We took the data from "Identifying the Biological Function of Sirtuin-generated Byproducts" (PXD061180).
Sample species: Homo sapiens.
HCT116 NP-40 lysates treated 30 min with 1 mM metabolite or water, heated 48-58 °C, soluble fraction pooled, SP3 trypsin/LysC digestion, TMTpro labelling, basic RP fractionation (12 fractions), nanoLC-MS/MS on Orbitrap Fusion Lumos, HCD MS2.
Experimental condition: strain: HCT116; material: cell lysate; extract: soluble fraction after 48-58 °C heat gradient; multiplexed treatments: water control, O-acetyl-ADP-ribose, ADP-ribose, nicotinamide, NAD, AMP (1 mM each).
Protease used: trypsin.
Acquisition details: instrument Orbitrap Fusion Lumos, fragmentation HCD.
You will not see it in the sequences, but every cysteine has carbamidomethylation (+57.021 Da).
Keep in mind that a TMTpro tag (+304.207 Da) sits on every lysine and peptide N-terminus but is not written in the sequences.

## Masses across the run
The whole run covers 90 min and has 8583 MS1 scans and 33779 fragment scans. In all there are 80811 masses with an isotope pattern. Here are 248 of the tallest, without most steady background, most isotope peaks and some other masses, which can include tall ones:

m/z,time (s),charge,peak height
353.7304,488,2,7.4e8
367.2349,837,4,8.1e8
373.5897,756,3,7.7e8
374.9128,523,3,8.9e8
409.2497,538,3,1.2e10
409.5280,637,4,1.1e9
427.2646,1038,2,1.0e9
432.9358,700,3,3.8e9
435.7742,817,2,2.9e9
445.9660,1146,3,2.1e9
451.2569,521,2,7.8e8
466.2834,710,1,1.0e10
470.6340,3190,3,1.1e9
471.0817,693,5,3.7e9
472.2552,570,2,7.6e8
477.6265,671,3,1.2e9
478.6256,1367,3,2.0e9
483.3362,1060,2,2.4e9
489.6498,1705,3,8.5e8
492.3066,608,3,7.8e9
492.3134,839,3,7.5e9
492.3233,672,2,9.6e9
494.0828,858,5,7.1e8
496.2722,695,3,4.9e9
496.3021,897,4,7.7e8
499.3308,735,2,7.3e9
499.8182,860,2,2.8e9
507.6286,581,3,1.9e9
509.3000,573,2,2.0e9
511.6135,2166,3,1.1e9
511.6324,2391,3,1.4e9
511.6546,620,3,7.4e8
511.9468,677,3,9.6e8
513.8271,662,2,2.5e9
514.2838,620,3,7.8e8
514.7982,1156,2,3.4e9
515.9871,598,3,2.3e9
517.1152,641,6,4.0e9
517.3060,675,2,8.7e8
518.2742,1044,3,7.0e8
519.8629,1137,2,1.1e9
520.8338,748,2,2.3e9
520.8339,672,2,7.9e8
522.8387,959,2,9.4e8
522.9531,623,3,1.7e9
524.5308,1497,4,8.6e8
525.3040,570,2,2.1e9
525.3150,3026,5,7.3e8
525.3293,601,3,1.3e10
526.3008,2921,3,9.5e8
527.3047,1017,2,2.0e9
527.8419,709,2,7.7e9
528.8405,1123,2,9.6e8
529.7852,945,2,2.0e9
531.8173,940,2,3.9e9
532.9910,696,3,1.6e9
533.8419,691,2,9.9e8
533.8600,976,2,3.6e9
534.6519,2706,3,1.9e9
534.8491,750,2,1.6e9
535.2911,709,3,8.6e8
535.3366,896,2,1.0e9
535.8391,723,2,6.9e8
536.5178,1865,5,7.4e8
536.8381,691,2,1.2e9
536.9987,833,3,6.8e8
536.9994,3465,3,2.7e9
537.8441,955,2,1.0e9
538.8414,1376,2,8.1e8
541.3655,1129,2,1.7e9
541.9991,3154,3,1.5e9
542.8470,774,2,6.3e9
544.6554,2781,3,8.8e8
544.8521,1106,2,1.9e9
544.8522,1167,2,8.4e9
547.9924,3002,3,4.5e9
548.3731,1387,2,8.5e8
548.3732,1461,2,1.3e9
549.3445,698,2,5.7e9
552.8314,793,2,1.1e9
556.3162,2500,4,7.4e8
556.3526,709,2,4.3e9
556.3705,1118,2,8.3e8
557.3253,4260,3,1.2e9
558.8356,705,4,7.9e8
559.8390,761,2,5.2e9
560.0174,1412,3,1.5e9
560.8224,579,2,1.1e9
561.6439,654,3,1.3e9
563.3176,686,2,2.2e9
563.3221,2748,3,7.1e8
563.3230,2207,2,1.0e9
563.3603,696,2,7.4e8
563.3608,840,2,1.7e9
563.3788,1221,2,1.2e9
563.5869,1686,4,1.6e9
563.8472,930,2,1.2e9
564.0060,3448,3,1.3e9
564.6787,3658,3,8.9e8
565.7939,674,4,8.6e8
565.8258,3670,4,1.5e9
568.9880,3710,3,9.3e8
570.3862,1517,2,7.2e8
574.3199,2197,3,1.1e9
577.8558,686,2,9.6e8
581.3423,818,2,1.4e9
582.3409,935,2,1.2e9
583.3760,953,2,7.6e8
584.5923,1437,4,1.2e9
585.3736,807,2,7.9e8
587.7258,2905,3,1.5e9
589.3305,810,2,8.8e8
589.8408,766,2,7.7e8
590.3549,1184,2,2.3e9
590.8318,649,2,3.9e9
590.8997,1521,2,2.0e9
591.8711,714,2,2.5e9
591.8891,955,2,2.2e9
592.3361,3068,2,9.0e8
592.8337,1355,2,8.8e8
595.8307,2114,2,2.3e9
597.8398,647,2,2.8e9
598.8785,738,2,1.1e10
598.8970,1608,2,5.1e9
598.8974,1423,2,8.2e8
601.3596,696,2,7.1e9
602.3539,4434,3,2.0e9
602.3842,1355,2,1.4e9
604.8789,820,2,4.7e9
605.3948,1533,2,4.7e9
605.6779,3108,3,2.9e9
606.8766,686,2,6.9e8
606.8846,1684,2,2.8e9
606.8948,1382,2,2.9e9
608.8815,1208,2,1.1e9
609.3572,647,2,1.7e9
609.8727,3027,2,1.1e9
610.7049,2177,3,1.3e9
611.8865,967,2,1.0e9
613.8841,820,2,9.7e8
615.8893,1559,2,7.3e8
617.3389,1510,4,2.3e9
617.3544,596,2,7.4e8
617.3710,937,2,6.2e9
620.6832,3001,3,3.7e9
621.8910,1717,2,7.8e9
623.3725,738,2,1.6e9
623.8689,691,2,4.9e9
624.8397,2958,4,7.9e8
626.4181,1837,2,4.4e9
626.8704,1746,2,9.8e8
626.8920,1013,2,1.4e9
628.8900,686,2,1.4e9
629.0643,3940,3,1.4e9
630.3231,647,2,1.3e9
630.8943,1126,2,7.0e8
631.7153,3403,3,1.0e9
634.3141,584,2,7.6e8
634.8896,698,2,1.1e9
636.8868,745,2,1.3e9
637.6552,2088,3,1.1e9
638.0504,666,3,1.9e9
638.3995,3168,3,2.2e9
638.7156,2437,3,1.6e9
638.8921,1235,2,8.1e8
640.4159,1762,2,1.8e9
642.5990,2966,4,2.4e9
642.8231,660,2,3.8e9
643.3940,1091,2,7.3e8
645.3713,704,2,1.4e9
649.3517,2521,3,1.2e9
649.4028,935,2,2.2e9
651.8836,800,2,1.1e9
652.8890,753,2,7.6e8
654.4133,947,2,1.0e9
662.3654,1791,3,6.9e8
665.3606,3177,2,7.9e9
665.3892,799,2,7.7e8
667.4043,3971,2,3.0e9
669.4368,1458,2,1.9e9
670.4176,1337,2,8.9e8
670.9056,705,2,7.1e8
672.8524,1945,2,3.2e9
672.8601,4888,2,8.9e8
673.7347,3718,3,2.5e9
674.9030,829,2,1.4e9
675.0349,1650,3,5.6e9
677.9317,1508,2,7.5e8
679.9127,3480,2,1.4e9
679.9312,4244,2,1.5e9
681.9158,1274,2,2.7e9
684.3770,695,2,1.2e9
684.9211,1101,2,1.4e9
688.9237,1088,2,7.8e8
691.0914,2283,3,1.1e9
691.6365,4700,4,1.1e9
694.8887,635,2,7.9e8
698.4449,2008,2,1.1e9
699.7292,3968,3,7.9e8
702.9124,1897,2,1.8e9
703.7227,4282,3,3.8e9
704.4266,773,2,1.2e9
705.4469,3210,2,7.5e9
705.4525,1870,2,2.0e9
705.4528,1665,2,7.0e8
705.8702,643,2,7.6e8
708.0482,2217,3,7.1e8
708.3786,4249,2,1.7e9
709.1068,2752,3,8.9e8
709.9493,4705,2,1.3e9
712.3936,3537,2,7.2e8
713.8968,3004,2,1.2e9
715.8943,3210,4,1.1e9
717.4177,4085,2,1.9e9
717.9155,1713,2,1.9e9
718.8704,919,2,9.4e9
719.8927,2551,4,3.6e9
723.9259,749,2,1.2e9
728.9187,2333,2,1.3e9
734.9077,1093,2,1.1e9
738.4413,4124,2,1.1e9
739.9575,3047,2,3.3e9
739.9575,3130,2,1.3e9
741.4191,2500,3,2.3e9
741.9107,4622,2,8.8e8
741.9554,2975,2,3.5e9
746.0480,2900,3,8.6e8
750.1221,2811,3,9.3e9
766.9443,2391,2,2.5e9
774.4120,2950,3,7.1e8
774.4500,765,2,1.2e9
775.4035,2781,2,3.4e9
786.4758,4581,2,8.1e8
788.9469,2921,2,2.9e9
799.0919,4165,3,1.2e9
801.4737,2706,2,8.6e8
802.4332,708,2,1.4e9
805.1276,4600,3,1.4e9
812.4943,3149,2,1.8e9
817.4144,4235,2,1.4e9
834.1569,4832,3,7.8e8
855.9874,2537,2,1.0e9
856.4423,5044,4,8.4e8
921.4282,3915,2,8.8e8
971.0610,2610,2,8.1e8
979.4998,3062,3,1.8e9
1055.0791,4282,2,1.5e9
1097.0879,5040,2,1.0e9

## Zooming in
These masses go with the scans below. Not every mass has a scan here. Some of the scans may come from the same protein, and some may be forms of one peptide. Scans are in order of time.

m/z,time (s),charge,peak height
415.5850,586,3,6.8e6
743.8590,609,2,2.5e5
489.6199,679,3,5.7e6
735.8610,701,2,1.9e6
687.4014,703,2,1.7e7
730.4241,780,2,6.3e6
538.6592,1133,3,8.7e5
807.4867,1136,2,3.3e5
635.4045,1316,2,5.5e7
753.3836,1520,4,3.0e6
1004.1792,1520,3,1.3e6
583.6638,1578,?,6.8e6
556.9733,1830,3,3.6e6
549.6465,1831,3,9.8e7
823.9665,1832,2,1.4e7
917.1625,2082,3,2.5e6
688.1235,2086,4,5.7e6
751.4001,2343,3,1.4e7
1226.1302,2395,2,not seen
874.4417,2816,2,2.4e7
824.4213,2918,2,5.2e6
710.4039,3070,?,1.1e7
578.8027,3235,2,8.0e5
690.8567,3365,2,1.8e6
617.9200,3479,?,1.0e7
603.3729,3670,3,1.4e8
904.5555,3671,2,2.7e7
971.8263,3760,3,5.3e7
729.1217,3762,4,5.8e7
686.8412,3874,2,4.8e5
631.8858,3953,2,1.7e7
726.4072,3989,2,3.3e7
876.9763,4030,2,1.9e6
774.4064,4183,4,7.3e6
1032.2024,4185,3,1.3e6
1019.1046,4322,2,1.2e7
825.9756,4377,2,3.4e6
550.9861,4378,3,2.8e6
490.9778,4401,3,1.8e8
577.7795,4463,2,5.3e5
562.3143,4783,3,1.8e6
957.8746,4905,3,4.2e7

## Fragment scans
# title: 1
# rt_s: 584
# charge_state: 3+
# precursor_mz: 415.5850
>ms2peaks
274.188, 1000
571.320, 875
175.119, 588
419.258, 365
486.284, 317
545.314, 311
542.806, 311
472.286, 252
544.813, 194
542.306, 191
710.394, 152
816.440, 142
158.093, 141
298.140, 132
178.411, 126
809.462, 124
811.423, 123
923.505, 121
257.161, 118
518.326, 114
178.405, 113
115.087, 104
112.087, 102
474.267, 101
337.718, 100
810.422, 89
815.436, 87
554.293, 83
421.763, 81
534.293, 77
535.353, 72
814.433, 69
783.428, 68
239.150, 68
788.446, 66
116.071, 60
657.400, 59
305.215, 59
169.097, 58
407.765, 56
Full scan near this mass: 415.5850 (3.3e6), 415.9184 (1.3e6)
Peak assignments:
y1	175.119
y2	274.188
y4	474.267
y5	571.320
b1	419.258
b2	518.326
b3²⁺	337.718
b5²⁺	421.763
b6²⁺	486.284
y1-NH3	158.093
y2-NH3	257.161
y5-NH3	554.293
y6-NH3	710.394
y7-NH3	809.462
b3-NH3	657.400
int PA	169.097
int PAE	298.140
imm R-NH3	112.087
intact tag	305.215
Putative IDs:
1. NVRPAEVR (high)

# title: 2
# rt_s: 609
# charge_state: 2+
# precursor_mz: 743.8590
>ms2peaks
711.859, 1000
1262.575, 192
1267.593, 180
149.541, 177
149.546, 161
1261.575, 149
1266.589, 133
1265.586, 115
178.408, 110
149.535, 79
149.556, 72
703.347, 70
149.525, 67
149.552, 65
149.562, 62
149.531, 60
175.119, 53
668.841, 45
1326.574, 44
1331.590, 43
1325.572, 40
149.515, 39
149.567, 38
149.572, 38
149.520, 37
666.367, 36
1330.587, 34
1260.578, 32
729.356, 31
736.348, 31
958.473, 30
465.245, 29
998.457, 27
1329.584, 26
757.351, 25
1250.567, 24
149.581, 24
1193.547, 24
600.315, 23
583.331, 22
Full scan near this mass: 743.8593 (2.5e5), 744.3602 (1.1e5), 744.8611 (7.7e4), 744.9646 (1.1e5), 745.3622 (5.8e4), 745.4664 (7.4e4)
Peak assignments:
y1	175.119
y5	583.331
b1	465.245
b3	757.351
y6-CH4SO	666.367
y8-CH4SO	958.473
b6-CH4SO	998.457
a2	600.315
a3	729.356
prec-CH4SO²⁺	711.859
Putative IDs:
1. CYEM(ox)ASHLR (fairly high)

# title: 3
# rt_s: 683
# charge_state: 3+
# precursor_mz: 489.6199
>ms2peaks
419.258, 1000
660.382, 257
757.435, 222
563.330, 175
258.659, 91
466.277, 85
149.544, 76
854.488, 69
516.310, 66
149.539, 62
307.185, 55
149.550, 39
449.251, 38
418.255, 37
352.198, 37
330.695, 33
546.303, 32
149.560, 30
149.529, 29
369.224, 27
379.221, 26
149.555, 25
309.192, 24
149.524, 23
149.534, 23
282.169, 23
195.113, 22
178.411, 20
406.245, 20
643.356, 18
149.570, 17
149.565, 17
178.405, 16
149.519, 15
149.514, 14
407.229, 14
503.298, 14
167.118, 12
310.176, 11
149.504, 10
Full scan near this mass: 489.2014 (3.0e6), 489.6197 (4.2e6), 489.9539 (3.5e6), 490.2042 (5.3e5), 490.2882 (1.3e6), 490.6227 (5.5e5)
Peak assignments:
y3	369.224
y4	466.277
y5	563.330
y5²⁺	282.169
y6	660.382
y6²⁺	330.695
y7	757.435
y7²⁺	379.221
y8	854.488
b2	419.258
b3	516.310
y3-NH3	352.198
y4-NH3	449.251
y5-NH3	546.303
y6-NH3	643.356
int PP-CO	167.118
int PP	195.113
Putative IDs:
1. GGPPPPPPPPPR (high)

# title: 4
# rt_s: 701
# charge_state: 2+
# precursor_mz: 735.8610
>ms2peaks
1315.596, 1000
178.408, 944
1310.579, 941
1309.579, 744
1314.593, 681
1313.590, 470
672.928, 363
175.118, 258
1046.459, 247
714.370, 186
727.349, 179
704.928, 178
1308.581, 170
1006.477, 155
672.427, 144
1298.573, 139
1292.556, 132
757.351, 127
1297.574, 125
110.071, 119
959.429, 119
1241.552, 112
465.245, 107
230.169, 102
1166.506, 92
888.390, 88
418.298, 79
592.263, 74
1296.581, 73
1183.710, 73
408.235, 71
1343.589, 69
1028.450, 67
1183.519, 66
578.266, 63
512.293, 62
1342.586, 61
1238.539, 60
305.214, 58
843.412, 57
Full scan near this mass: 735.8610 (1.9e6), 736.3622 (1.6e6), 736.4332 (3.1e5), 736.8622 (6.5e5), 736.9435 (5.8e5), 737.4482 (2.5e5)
Against scan 2, this peptide measures about 16.00 Da lighter. The peaks in common include scan 2's b1, b3 and y1.
Peak assignments:
y1	175.118
y4	512.293
y6	714.370
y7	843.412
y8	1006.477
b1	465.245
b3	757.351
b4	888.390
b5	959.429
b6	1046.459
b7	1183.519
b7²⁺	592.263
y3-NH3	408.235
b6-H2O	1028.450
prec-NH3²⁺	727.349
imm H	110.071
intact tag	305.214
Putative IDs:
1. CYEMASHLR (high)

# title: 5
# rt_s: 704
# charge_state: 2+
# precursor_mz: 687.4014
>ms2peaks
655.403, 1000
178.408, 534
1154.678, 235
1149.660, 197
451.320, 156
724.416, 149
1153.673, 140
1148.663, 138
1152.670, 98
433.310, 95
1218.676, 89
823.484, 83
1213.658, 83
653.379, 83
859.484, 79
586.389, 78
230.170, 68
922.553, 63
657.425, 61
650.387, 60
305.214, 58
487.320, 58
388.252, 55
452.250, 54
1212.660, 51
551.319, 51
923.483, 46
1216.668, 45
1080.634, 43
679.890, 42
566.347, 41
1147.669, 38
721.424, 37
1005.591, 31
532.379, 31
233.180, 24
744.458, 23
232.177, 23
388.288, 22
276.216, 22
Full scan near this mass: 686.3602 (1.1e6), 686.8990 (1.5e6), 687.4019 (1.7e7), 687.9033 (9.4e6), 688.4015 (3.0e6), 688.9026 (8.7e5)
Peak assignments:
y1	451.320
y2	566.347
y3	653.379
y4	724.416
y5	823.484
y6	922.553
b1	452.250
b2	551.319
b3	650.387
b4	721.424
b6	923.483
y1-H2O	433.310
b2-CH4SO	487.320
b3-CH4SO	586.389
b4-CH4SO	657.425
b5-CH4SO	744.458
b6-CH4SO	859.484
prec-CH4SO²⁺	655.403
intact tag	305.214
Putative IDs:
1. M(ox)VVASDK (high)

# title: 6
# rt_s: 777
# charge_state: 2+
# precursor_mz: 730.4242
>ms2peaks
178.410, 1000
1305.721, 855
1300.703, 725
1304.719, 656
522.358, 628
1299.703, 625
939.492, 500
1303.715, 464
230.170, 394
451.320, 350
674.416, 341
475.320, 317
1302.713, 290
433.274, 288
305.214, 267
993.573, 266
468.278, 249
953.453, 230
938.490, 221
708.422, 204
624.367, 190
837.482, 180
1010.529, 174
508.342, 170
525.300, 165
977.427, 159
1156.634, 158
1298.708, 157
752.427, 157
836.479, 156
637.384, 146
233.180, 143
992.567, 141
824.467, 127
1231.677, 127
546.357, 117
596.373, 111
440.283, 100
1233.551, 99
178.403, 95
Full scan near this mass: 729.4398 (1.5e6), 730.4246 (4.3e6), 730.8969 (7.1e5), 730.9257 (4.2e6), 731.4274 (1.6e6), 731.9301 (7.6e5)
Peak assignments:
y1	451.320
y2	522.358
y3	637.384
y4	708.422
y5	836.479
y7	992.567
b1	468.278
b2	525.300
b3	624.367
b4	752.427
b6	938.490
a1	440.283
a3	596.373
intact tag	305.214
Putative IDs:
1. YGVQADAK (high)

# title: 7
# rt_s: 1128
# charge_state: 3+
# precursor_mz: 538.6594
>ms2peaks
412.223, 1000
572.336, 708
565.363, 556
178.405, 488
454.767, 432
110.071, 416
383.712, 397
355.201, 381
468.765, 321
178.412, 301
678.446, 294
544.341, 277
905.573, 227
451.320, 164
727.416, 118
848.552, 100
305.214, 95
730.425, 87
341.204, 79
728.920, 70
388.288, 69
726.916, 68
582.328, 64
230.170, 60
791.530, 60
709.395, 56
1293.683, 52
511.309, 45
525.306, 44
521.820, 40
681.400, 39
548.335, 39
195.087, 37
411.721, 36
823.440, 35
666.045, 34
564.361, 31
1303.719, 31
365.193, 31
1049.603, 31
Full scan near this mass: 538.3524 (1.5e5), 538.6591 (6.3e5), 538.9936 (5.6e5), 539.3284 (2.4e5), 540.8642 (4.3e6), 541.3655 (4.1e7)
Peak assignments:
y1	451.320
y2	565.363
y3	678.446
y4	791.530
y5	848.552
y6	905.573
y7²⁺	521.820
b3	572.336
b4	709.395
b4²⁺	355.201
b5²⁺	383.712
b6	823.440
b6²⁺	412.223
b7²⁺	468.765
b8	1049.603
b8²⁺	525.306
b9²⁺	582.328
y2-NH3	548.335
a3	544.341
a4	681.400
int HG	195.087
int HGGL	365.193
imm H	110.071
intact tag	305.214
Putative IDs:
1. E(-h2o)GVHGGLINK (fairly high)

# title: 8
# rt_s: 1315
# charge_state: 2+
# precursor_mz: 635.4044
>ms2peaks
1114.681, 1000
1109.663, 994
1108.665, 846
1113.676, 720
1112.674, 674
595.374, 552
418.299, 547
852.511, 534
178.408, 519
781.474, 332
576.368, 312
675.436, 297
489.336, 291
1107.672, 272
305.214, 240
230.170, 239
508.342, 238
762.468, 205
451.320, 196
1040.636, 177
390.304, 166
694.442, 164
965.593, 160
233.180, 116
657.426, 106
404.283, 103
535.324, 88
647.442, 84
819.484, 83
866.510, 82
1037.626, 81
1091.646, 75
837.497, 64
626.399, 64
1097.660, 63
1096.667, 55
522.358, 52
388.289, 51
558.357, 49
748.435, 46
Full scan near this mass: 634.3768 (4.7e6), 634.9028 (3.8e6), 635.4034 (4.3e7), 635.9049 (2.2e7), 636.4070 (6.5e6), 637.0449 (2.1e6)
Peak assignments:
y1	451.320
y2	508.342
y3	595.374
y4	694.442
y5	781.474
y6	852.511
b1	418.299
b2	489.336
b3	576.368
b4	675.436
b5	762.468
b6	819.484
b3-H2O	558.357
b4-H2O	657.426
a1	390.304
a4	647.442
prec-H2O²⁺	626.399
intact tag	305.214
Putative IDs:
1. LASVSGK (high)

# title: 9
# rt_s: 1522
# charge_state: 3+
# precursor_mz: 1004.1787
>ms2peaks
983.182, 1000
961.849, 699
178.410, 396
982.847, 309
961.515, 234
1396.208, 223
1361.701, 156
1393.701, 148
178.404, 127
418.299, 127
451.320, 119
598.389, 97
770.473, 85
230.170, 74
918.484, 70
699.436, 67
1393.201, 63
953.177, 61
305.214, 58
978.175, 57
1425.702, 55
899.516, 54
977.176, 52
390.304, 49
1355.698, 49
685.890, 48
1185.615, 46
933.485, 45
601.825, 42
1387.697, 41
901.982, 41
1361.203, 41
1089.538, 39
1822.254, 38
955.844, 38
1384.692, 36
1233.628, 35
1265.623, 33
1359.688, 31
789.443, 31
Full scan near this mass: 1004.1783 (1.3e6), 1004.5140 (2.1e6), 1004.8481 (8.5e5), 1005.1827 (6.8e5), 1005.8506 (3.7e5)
Peak assignments:
y1	451.320
y2	598.389
y3	699.436
y4	770.473
y5	899.516
b1	418.299
b4	789.443
b5	918.484
b7²⁺	601.825
b7-NH3	1185.615
a1	390.304
prec-CH4SO³⁺	982.847
intact tag	305.214
prec-CH4SO³⁺ M+1	983.182
Putative IDs:
1. INQEEQRPVQM(ox)M(ox)YQEATFK (high)

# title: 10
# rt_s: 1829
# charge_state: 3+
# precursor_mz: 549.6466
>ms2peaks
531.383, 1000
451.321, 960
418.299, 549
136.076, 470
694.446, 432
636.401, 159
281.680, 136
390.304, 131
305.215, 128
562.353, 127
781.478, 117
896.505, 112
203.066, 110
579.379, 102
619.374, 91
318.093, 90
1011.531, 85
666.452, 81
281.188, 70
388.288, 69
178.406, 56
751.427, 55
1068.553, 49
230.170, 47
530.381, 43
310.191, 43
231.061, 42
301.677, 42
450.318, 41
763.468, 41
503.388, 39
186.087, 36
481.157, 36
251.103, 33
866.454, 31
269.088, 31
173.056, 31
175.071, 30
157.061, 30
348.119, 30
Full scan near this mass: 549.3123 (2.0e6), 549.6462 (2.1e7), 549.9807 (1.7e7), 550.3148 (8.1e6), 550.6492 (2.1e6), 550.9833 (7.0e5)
Peak assignments:
y1	451.321
y2	579.379
y3	636.401
y4	751.427
y5	866.454
b1	418.299
b2	531.383
b3	694.446
b4	781.478
b5	896.505
b6	1011.531
b7	1068.553
y2-NH3	562.353
y2-NH3²⁺	281.680
y3-NH3	619.374
y3-NH3²⁺	310.191
b4-H2O	763.468
a1	390.304
a2	503.388
a3	666.452
int DG	173.056
int SD-CO	175.071
int GQ	186.087
int SD	203.066
int DD	231.061
int YS	251.103
int SDD	318.093
int YSDD	481.157
imm Y	136.076
intact tag	305.215
Putative IDs:
1. ILYSDDGQK (high)

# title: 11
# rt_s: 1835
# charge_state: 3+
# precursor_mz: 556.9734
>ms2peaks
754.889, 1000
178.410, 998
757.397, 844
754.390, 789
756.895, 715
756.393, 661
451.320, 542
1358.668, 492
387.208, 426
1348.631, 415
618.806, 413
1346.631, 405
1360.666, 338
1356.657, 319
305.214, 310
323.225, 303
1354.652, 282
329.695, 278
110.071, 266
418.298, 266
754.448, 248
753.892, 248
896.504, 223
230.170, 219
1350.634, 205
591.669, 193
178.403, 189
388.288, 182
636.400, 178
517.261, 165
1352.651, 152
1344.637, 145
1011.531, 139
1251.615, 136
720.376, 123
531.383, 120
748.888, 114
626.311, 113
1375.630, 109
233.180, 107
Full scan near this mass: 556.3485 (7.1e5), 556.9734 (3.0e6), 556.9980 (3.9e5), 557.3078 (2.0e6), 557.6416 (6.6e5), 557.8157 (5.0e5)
Against scan 10, the neutral mass is about 21.98 Da heavier. Recurring here: that scan's b1, b2, b5, y1 and y3.
Peak assignments:
y1	451.320
y3	636.400
y4²⁺	387.208
y8	1251.615
y8²⁺	626.311
b1	418.298
b2	531.383
b5	896.504
intact tag	305.214
Putative IDs:
1. ILYSDDGQK plus a sodium ion in place of a proton (+21.982 Da), site not determined (fairly high)

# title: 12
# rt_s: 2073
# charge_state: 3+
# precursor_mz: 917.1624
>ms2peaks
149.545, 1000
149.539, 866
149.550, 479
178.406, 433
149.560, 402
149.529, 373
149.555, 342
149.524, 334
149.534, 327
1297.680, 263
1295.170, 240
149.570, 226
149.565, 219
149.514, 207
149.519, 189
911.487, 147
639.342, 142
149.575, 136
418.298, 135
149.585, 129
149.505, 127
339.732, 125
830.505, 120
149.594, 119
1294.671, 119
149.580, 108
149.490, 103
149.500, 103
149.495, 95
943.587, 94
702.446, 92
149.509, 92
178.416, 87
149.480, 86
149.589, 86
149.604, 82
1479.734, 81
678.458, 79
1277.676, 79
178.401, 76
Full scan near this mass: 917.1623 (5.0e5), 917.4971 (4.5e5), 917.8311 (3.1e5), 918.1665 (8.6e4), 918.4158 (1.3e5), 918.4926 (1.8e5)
Peak assignments:
y3	678.458
y3²⁺	339.732
y9	1277.676
y9²⁺	639.342
y11	1479.734
b1	418.298
b4	702.446
b6	830.505
b7	943.587
prec-NH3³⁺	911.487
Putative IDs:
1. LQGVGALGQAASDNSGPEDAKR (fairly high)

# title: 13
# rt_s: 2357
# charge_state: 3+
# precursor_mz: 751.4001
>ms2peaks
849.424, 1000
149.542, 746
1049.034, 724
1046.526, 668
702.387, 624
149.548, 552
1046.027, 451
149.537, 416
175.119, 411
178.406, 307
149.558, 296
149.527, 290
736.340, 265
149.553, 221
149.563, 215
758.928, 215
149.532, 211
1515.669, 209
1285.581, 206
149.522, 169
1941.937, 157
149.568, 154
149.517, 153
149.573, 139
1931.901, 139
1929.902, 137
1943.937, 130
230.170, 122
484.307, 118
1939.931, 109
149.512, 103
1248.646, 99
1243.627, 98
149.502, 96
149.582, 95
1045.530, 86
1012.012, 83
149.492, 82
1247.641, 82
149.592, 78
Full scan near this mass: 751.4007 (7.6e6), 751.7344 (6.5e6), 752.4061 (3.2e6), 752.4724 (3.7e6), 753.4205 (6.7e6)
Peak assignments:
y1	175.119
y5	736.340
y6	849.424
y10	1285.581
y12	1515.669
b3²⁺	484.307
b7²⁺	702.387
b8²⁺	758.928
Putative IDs:
1. KTEGTYDLPYWDR (fairly high)

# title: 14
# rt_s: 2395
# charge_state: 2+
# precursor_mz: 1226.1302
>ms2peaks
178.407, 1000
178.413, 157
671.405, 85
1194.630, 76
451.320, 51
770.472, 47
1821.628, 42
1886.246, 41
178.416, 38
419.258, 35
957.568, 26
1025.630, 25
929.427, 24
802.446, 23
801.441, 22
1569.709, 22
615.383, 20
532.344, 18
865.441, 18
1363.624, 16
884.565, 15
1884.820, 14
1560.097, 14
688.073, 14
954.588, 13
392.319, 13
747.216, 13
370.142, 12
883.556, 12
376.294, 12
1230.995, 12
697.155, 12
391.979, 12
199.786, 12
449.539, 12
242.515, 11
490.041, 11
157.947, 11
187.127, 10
Peak assignments:
y1	451.320
y3	671.405
y4	770.472
y5	883.556
y6	954.588
y7	1025.630
b1	419.258
b2	532.344
b5	865.441
b5-CH4SO	801.441
Putative IDs:
1. NLM(ox)ADGTCQDAAIVGYK (high)

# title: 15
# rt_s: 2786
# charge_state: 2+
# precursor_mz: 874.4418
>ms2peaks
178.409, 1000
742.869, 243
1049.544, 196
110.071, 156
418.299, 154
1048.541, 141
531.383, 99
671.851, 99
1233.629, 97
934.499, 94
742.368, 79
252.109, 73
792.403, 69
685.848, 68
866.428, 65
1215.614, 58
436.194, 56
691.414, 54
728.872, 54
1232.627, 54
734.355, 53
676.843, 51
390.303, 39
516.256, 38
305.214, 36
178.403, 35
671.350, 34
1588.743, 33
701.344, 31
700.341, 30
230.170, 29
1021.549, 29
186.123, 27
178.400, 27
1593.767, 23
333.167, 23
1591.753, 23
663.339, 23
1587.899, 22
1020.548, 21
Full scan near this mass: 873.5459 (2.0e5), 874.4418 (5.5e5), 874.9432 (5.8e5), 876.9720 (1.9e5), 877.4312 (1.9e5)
Peak assignments:
y4	516.256
y6	700.341
b1	418.299
b2	531.383
b3	691.414
b5	934.499
b6	1048.541
b8	1232.627
b10²⁺	742.368
a1	390.303
a6	1020.548
int NPSH	436.194
imm H	110.071
intact tag	305.214
Putative IDs:
1. ILCQDNPSHNVF (high)

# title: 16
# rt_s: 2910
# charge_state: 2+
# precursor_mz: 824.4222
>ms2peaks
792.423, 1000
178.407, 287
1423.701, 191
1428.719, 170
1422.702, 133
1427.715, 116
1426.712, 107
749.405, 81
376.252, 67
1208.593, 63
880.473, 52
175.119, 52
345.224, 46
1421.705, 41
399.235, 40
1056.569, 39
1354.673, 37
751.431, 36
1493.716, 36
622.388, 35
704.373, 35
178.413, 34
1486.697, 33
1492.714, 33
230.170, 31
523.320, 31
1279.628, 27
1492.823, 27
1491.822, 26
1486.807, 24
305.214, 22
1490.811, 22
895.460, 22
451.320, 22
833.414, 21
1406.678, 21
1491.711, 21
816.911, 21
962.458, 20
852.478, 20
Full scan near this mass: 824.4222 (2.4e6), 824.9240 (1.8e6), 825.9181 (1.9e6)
Peak assignments:
y1	175.119
y3	345.224
b1	376.252
b2	523.320
b3	622.388
b4	751.431
b5	880.473
y6-CH4SO	704.373
y7-CH4SO	833.414
y8-CH4SO	962.458
y10-CH4SO	1208.593
a5	852.478
prec-CH4SO²⁺	792.423
intact tag	305.214
Putative IDs:
1. AFVEEM(ox)FEAVR (fairly high)

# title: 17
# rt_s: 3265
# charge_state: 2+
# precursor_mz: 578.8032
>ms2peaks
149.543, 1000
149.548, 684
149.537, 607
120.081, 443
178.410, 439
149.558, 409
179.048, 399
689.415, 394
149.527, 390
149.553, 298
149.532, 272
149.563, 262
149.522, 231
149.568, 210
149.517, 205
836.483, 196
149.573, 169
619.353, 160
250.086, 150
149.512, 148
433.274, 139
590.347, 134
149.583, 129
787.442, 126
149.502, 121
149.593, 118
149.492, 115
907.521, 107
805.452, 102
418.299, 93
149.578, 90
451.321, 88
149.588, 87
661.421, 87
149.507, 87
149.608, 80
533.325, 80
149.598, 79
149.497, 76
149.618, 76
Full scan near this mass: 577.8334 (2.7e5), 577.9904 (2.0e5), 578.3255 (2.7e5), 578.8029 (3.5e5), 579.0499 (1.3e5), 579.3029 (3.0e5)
Peak assignments:
y1	179.048
y2	250.086
b1	418.299
b2	533.325
b3	590.347
b4	689.415
b5	836.483
b6	907.521
a4	661.421
imm F	120.081
Putative IDs:
1. IDGVFAAC (high)

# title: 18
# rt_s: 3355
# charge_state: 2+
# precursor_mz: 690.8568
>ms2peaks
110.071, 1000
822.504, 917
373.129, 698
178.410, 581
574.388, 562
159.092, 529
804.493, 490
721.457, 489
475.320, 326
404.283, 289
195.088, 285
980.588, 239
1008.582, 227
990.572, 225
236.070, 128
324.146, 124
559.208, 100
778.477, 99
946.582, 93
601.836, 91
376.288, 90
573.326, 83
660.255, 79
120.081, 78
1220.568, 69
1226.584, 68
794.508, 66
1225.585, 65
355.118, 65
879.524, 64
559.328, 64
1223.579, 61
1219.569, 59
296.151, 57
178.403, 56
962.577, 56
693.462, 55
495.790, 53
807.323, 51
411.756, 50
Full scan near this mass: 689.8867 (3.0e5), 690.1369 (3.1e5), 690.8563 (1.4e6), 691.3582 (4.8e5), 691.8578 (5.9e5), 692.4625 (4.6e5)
Peak assignments:
y2	236.070
y3	373.129
y4	559.208
y5	660.255
y6	807.323
b1	404.283
b2	475.320
b3	574.388
b4	721.457
b5	822.504
b6	1008.582
b7²⁺	573.326
b8²⁺	601.836
y3-H2O	355.118
b5-H2O	804.493
b6-H2O	990.572
a1	376.288
a4	693.462
a5	794.508
a6	980.588
int HG	195.088
int WH-CO	296.151
int WH	324.146
imm H	110.071
imm F	120.081
imm W	159.092
Putative IDs:
1. VAVFTWHGC (high)

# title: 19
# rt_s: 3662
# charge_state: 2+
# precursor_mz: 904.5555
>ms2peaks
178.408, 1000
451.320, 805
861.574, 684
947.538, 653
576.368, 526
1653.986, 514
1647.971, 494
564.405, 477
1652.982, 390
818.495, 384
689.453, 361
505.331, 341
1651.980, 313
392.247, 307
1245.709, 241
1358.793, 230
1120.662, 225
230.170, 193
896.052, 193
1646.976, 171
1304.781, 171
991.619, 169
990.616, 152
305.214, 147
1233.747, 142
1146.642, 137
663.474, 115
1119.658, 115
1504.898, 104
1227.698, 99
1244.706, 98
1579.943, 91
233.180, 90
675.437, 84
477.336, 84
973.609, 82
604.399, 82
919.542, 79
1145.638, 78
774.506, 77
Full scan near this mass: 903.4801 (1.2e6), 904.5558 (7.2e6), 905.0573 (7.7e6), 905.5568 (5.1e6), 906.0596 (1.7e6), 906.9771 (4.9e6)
Peak assignments:
y1	451.320
y2	564.405
y3	663.474
y5	861.574
y6	990.616
y7	1119.658
b1	392.247
b2	505.331
b3	576.368
b4	689.453
b5	818.495
b6	947.538
b8	1145.638
b9	1244.706
a2	477.336
a6	919.542
intact tag	305.214
y6 M+1	991.619
Putative IDs:
1. SLALEEPTVIK (high)

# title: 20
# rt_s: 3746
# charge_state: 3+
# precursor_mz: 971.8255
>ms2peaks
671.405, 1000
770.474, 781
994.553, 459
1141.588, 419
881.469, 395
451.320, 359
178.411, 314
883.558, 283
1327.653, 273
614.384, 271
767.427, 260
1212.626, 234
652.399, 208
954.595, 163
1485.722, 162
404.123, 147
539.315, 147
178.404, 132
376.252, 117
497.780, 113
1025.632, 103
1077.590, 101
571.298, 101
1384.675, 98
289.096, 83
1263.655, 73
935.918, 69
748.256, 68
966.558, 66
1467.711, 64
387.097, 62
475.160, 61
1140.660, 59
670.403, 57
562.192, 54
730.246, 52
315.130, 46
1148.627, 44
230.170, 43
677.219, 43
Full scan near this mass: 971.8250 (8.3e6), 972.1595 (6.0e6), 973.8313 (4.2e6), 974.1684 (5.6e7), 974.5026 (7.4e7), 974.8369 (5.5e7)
Compared with scan 14, this peptide measures about 462.21 Da heavier. Recurring here: scan 14's y1, y3, y4, y5, y6 and y7. Moved by the same mass: that scan's b1 to 881.469 (b5 here), b2 to 994.553 (b6 here), b5 to 1327.653 (b9 here).
Peak assignments:
y1	451.320
y2	614.384
y3	671.405
y4	770.474
y5	883.558
y6	954.595
y7	1025.632
y8	1140.660
b1	376.252
b2	539.315
b3	652.399
b4	767.427
b5	881.469
b6	994.553
b7	1141.588
b8	1212.626
b9	1327.653
b10	1384.675
b11	1485.722
b7-CH4SO	1077.590
b8-CH4SO	1148.627
b9-CH4SO	1263.655
b11-H2O	1467.711
a6	966.558
int CQ	289.096
int QDA	315.130
int CQD	404.123
int CQDA	475.160
Putative IDs:
1. AYIDNLM(ox)ADGTCQDAAIVGYK (high)

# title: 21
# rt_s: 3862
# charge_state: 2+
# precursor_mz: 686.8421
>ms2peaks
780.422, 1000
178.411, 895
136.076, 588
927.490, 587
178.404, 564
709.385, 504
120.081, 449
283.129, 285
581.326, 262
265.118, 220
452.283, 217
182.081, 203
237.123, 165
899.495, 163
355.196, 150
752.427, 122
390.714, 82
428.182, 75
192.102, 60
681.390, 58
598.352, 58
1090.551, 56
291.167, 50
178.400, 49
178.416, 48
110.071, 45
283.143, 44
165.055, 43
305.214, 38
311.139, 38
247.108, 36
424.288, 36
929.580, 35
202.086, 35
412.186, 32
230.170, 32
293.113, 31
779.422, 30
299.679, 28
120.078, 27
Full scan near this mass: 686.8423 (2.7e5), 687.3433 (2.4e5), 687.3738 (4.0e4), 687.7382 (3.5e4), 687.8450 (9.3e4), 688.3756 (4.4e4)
Peak assignments:
y1	182.081
y2	283.129
b1	452.283
b2	581.326
b3	709.385
b4	780.422
b5	927.490
b6	1090.551
y2-H2O	265.118
y3-H2O	428.182
a1	424.288
a3	681.390
a4	752.427
a5	899.495
int FY-CO	283.143
int FY	311.139
int FYT	412.186
imm F	120.081
imm Y	136.076
intact tag	305.214
Putative IDs:
1. FEQAFYTY (high)

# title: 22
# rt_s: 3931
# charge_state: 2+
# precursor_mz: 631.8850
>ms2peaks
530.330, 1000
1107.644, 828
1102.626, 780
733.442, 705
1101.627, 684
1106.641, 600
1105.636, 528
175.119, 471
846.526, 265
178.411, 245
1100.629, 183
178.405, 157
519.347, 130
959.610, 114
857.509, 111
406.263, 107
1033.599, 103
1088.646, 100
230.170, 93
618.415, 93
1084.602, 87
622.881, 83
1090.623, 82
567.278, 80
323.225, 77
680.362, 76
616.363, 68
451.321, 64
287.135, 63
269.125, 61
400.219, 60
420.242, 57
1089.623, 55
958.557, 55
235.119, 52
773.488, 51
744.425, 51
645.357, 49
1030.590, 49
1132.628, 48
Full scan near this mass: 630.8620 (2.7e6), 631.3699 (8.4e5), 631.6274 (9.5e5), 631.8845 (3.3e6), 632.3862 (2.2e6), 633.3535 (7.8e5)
Peak assignments:
y1	175.119
y4	530.330
y5	645.357
y6	744.425
y7	857.509
b1	406.263
b2	519.347
b3	618.415
b4	733.442
b5	846.526
b6	959.610
b7	1088.646
y2-NH3	287.135
y3-NH3	400.219
prec-H2O²⁺	622.881
Putative IDs:
1. TIVDILER (high)

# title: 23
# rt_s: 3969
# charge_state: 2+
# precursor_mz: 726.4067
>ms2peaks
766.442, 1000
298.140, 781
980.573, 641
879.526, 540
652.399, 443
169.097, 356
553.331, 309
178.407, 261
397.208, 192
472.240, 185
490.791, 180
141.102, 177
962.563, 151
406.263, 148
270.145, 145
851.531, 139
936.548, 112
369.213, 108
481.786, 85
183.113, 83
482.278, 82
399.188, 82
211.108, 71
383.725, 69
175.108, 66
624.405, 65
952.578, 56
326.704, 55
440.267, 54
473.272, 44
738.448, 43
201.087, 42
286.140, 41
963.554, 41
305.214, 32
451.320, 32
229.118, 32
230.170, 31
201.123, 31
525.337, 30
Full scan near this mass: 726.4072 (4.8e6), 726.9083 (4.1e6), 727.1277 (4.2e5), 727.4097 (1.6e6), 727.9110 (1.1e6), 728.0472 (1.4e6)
Peak assignments:
y2	175.108
y5	472.240
b1	406.263
b2	553.331
b3	652.399
b4	766.442
b5	879.526
b6	980.573
y3-H2O	286.140
b6-H2O	962.563
b6-NH3	963.554
a2	525.337
a3	624.405
a4	738.448
a5	851.531
a6	952.578
int PA-CO	141.102
int PA	169.097
int AE	201.087
int EV-CO	201.123
int EV-H2O	211.108
int EV	229.118
int TPA	270.145
int PAE	298.140
int PAEV	397.208
int TPAE	399.188
intact tag	305.214
Putative IDs:
1. TFVNITPAEVG (high)

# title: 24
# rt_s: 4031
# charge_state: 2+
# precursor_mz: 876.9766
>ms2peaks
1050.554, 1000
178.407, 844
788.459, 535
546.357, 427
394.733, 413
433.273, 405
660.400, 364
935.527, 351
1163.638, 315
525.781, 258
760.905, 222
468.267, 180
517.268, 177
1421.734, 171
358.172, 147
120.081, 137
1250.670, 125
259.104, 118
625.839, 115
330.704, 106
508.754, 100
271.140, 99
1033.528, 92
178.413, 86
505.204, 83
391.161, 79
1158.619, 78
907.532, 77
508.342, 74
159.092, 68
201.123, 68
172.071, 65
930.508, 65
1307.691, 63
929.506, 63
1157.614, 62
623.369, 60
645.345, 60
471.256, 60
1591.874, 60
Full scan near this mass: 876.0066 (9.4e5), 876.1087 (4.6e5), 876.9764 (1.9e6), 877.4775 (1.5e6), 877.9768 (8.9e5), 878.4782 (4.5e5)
Peak assignments:
b1	433.273
b2	546.357
b3	660.400
b4	788.459
b5	935.527
b6	1050.554
b7	1163.638
b8	1250.670
b9	1307.691
b10	1421.734
b6-NH3	1033.528
a5	907.532
int GN	172.071
int LS	201.123
int SGN	259.104
int GNV	271.140
int SGNV	358.172
int QFD	391.161
int NQFD	505.204
imm F	120.081
Putative IDs:
1. QINQFDLSGNVIT (high)

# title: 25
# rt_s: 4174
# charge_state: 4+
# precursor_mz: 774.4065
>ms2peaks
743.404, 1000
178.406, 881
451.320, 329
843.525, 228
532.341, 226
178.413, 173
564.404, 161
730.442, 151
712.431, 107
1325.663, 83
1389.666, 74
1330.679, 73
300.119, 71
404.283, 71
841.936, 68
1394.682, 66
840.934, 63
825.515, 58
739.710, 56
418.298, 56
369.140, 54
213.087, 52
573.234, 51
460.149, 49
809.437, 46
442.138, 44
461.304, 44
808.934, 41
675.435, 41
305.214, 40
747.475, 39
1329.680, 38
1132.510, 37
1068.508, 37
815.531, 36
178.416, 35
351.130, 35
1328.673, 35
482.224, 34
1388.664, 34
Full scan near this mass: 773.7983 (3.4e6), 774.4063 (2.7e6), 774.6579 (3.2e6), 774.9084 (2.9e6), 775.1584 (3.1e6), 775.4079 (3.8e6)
Peak assignments:
y1	451.320
y2	564.404
b1	404.283
b2	461.304
b3	532.341
b5	730.442
b6	843.525
y3-NH3	675.435
y9-H2O	1394.682
b5-H2O	712.431
b6-H2O	825.515
a6	815.531
int PDS	300.119
int PDSC	460.149
int PDSCL	573.234
intact tag	305.214
Putative IDs:
1. VGAPTIPDSCLPLGM(ox)SQEDNQLK (fairly high)

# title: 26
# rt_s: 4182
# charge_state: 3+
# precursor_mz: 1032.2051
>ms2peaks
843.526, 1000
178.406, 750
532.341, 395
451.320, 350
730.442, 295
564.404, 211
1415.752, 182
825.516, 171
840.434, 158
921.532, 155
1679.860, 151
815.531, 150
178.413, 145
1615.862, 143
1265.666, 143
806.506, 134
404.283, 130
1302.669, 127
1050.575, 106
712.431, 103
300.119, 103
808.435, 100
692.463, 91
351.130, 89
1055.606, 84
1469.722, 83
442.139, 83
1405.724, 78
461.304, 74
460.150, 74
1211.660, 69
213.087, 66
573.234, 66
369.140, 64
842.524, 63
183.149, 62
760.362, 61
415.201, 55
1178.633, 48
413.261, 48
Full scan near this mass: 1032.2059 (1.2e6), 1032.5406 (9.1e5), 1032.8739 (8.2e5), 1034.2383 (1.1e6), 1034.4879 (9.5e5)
The same neutral mass as scan 25, in a different charge state and at about the same time. Recurring here: scan 25's b1, b2, b3, b5, b6, y1 and y2.
Peak assignments:
y1	451.320
y2	564.404
y3	692.463
y4	806.506
y5	921.532
y6	1050.575
y7	1178.633
y8	1265.666
y10	1469.722
y12	1679.860
y12²⁺	840.434
b1	404.283
b2	461.304
b3	532.341
b5	730.442
b6	843.526
b8	1055.606
b10	1302.669
b11	1415.752
y10-CH4SO	1405.724
y12-CH4SO	1615.862
y12-CH4SO²⁺	808.435
b5-H2O	712.431
b6-H2O	825.516
a6	815.531
int PD	213.087
int PDS	300.119
int PLGM(ox)	415.201
int PDSC	460.150
int PDSCL	573.234
Putative IDs:
1. VGAPTIPDSCLPLGM(ox)SQEDNQLK (high)

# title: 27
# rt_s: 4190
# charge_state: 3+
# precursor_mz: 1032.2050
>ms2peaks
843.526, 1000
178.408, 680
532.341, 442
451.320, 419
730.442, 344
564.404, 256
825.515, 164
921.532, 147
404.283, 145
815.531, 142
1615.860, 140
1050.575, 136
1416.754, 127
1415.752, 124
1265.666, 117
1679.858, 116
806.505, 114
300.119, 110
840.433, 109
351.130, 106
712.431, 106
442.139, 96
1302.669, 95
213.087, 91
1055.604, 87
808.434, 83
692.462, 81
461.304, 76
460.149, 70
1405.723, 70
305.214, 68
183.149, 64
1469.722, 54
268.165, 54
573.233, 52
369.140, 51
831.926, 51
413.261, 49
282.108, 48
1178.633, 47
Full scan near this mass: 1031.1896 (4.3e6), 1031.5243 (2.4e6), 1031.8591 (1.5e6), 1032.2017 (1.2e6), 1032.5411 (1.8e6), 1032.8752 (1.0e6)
The same precursor as scan 26 and at about the same time. Recurring here: scan 26's y4, y5, y6, y7, y8, y10, y12 and y12²⁺.
Peak assignments:
y1	451.320
y2	564.404
y3	692.462
y4	806.505
y5	921.532
y6	1050.575
y7	1178.633
y8	1265.666
y10	1469.722
y12	1679.858
y12²⁺	840.433
b1	404.283
b2	461.304
b3	532.341
b5	730.442
b6	843.526
b8	1055.604
b10	1302.669
b11	1415.752
y10-CH4SO	1405.723
y12-CH4SO	1615.860
y12-CH4SO²⁺	808.434
y12-NH3²⁺	831.926
b5-H2O	712.431
b6-H2O	825.515
a6	815.531
int PD	213.087
int PLG	268.165
int PDS-H2O	282.108
int PDS	300.119
int PDSC	460.149
int PDSCL	573.233
intact tag	305.214
b11 M+1	1416.754
Putative IDs:
1. VGAPTIPDSCLPLGM(ox)SQEDNQLK (high)

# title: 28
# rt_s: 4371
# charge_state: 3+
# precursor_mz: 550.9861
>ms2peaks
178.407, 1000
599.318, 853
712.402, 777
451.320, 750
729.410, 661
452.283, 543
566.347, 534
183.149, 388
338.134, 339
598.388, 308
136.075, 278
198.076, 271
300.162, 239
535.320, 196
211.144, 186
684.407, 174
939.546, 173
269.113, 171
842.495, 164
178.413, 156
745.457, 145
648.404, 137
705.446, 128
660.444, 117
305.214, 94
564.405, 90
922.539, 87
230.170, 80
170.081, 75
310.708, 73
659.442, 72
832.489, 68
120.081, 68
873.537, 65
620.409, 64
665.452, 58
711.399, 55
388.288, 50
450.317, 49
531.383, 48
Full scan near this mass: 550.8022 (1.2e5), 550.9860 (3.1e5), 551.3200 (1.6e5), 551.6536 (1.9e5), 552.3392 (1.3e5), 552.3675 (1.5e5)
Peak assignments:
y1	451.320
y2	566.347
y3	729.410
y4	842.495
y5	939.546
b1	452.283
b2	599.318
b3	712.402
b5	922.539
y3-H2O	711.399
b2-CH4SO	535.320
b3-CH4SO	648.404
b4-CH4SO	745.457
a3	684.407
int IP-CO	183.149
int IP	211.144
imm F	120.081
imm Y	136.075
intact tag	305.214
Putative IDs:
1. FM(ox)IPLYDK (high)

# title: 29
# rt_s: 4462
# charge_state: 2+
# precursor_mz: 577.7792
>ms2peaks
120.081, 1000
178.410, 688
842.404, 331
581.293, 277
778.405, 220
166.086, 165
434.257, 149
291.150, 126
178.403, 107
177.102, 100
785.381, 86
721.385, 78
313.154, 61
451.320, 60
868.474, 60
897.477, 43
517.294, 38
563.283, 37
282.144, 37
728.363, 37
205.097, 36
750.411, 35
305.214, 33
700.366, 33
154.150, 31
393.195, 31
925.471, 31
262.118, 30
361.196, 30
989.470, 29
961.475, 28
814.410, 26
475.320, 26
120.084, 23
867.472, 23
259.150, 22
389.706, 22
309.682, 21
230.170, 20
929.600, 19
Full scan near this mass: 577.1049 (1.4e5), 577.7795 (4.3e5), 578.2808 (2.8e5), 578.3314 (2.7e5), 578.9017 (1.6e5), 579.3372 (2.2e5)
Peak assignments:
y1	166.086
y2	313.154
b1	434.257
b2	581.293
b3	728.363
b4	785.381
b5	842.404
b6	989.470
b2-CH4SO	517.294
b2-H2O	563.283
b4-CH4SO	721.385
b5-CH4SO	778.405
b6-CH4SO	925.471
a3	700.366
a5	814.410
a6	961.475
int FG-CO	177.102
int FG	205.097
int FGG	262.118
imm F	120.081
intact tag	305.214
Putative IDs:
1. EM(ox)FGGFF (high)

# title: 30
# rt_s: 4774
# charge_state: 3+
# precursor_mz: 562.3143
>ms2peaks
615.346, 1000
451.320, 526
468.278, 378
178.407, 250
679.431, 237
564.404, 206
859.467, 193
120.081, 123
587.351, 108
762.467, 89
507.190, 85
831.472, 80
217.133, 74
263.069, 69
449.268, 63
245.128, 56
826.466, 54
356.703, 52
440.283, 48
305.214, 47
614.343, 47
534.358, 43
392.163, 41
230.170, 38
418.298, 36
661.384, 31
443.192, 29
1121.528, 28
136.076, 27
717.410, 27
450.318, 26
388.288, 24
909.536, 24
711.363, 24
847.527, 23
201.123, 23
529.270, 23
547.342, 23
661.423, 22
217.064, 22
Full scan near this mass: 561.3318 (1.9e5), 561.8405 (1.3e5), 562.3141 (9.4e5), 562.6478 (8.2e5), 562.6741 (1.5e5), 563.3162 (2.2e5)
Peak assignments:
y1	451.320
y2	564.404
y3	679.431
y4	826.466
b1	468.278
b2	615.346
b4	859.467
b6	1121.528
y3-H2O	661.423
y4-CH4SO	762.467
y5-CH4SO	909.536
a1	440.283
a2	587.351
a4	831.472
int FP-CO	217.133
int FP	245.128
int M(ox)D	263.069
int PFM(ox)	392.163
int PFM(ox)D	507.190
imm F	120.081
imm Y	136.076
intact tag	305.214
Putative IDs:
1. YFPFM(ox)DLK (high)

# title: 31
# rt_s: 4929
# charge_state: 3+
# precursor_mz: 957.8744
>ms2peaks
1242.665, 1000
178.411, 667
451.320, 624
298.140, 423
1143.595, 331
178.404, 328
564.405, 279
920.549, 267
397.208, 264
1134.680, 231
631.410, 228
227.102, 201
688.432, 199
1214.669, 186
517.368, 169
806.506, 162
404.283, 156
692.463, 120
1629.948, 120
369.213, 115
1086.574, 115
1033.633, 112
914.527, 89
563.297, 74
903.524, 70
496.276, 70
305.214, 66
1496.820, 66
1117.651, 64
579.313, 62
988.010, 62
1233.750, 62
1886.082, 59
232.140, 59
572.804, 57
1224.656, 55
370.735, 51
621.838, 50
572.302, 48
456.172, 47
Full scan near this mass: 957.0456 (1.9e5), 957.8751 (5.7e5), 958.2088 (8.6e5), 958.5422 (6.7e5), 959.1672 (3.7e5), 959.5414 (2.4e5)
Peak assignments:
y1	451.320
y2	564.405
y3	692.463
y4	806.506
y5	920.549
y6	1033.633
y7	1134.680
y8	1233.750
y12	1629.948
b1	404.283
b2	517.368
b3	631.410
b4	688.432
b6	914.527
b8	1086.574
b9	1143.595
b10	1242.665
y5-NH3	903.524
y7-NH3	1117.651
b10-H2O	1224.656
a10	1214.669
int PE	227.102
int PEA	298.140
int VPEA	397.208
int PEGDG	456.172
int PEAVV	496.276
intact tag	305.214
Putative IDs:
1. VLNGPEGDGVPEAVVTLNNQIK (high)

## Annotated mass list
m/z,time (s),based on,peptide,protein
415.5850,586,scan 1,NVRPAEVR,NUP210
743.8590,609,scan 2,CYEM(ox)ASHLR,PFN1
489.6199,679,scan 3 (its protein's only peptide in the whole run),GGPPPPPPPPPR,MLLT1 (rests on one peptide)
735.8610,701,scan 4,CYEMASHLR,PFN1
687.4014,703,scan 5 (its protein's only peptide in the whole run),M(ox)VVASDK,MTHFD1L (rests on one peptide)
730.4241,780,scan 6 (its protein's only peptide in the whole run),YGVQADAK,FERMT1 (rests on one peptide)
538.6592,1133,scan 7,E(-h2o)GVHGGLINK,PFN1
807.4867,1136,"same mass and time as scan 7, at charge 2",E(-h2o)GVHGGLINK,PFN1
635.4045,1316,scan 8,LASVSGK,NOMO2 (or a close relative)
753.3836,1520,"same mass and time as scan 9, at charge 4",INQEEQRPVQM(ox)M(ox)YQEATFK,SERPINB9
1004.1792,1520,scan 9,INQEEQRPVQM(ox)M(ox)YQEATFK,SERPINB9
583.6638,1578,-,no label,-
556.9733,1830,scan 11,"ILYSDDGQK plus a sodium ion in place of a proton (+21.982 Da), site not determined",DCBLD2
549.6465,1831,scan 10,ILYSDDGQK,DCBLD2
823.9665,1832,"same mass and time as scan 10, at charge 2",ILYSDDGQK,DCBLD2
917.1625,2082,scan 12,LQGVGALGQAASDNSGPEDAKR,NOMO2 (or a close relative)
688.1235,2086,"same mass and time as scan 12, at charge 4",LQGVGALGQAASDNSGPEDAKR,NOMO2 (or a close relative)
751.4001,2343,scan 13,KTEGTYDLPYWDR,DCBLD2
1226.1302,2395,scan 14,NLM(ox)ADGTCQDAAIVGYK,PFN1
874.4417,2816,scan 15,ILCQDNPSHNVF,SERPINB9
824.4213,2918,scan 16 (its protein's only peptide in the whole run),AFVEEM(ox)FEAVR,MFAP3 (rests on one peptide)
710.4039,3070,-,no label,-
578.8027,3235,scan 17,IDGVFAAC,RFC4
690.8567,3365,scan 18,VAVFTWHGC,CLP1
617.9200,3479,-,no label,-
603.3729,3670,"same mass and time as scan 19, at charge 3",SLALEEPTVIK,SNX5
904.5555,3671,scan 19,SLALEEPTVIK,SNX5
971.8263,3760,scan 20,AYIDNLM(ox)ADGTCQDAAIVGYK,PFN1
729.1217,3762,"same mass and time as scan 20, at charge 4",AYIDNLM(ox)ADGTCQDAAIVGYK,PFN1
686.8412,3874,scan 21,FEQAFYTY,NOMO2 (or a close relative)
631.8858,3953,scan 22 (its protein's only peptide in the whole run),TIVDILER,DPH1 (rests on one peptide)
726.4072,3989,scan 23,TFVNITPAEVG,PFN1
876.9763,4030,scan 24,QINQFDLSGNVIT,NOMO2 (or a close relative)
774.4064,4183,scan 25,VGAPTIPDSCLPLGM(ox)SQEDNQLK,CLP1
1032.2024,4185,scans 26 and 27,VGAPTIPDSCLPLGM(ox)SQEDNQLK,CLP1
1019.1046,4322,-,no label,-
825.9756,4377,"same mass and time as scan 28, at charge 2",FM(ox)IPLYDK,NOMO2 (or a close relative)
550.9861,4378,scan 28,FM(ox)IPLYDK,NOMO2 (or a close relative)
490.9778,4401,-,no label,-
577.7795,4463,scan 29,EM(ox)FGGFF,SNX5
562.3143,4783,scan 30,YFPFM(ox)DLK,NUP210
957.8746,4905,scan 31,VLNGPEGDGVPEAVVTLNNQIK,NOMO2 (or a close relative)

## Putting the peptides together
- Scans 1 and 30: 2 peptides of Nuclear pore membrane glycoprotein 210 (NUP210, Q8TEM1). These scans cover residues 229-236 and 1013-1020 of its 1887 residues.
- Scans 2, 4, 7, 14, 20 and 23: 5 peptides of Profilin-1 (PFN1, P07737). These scans cover residues 6-26, 39-49, 117-126 and 128-136 of its 140 residues.
- Scans 8, 12, 21, 24, 28 and 31: 6 peptides of BOS complex subunit NOMO2 (NOMO2, Q5JPE7). These scans cover residues 78-85, 335-356, 502-508, 644-651, 1053-1065 and 1191-1212 of its 1267 residues. Each could also come from a close relative.
- Scans 9 and 15: 2 peptides of Serpin B9 (SERPINB9, P50453). These scans cover residues 18-29 and 187-205 of its 376 residues.
- Scans 10, 11 and 13: 2 peptides of Discoidin, CUB and LCCL domain-containing protein 2 (DCBLD2, Q96PD2). These scans cover residues 383-391 and 560-572 of its 775 residues.
- Scans 18, 25, 26 and 27: 2 peptides of Polyribonucleotide 5'-hydroxyl-kinase Clp1 (CLP1, Q92989). These scans cover residues 63-71 and 329-351 of its 425 residues.
- Scans 19 and 29: 2 peptides of Sorting nexin-5 (SNX5, Q9Y5X3). These scans cover residues 181-187 and 253-263 of its 404 residues.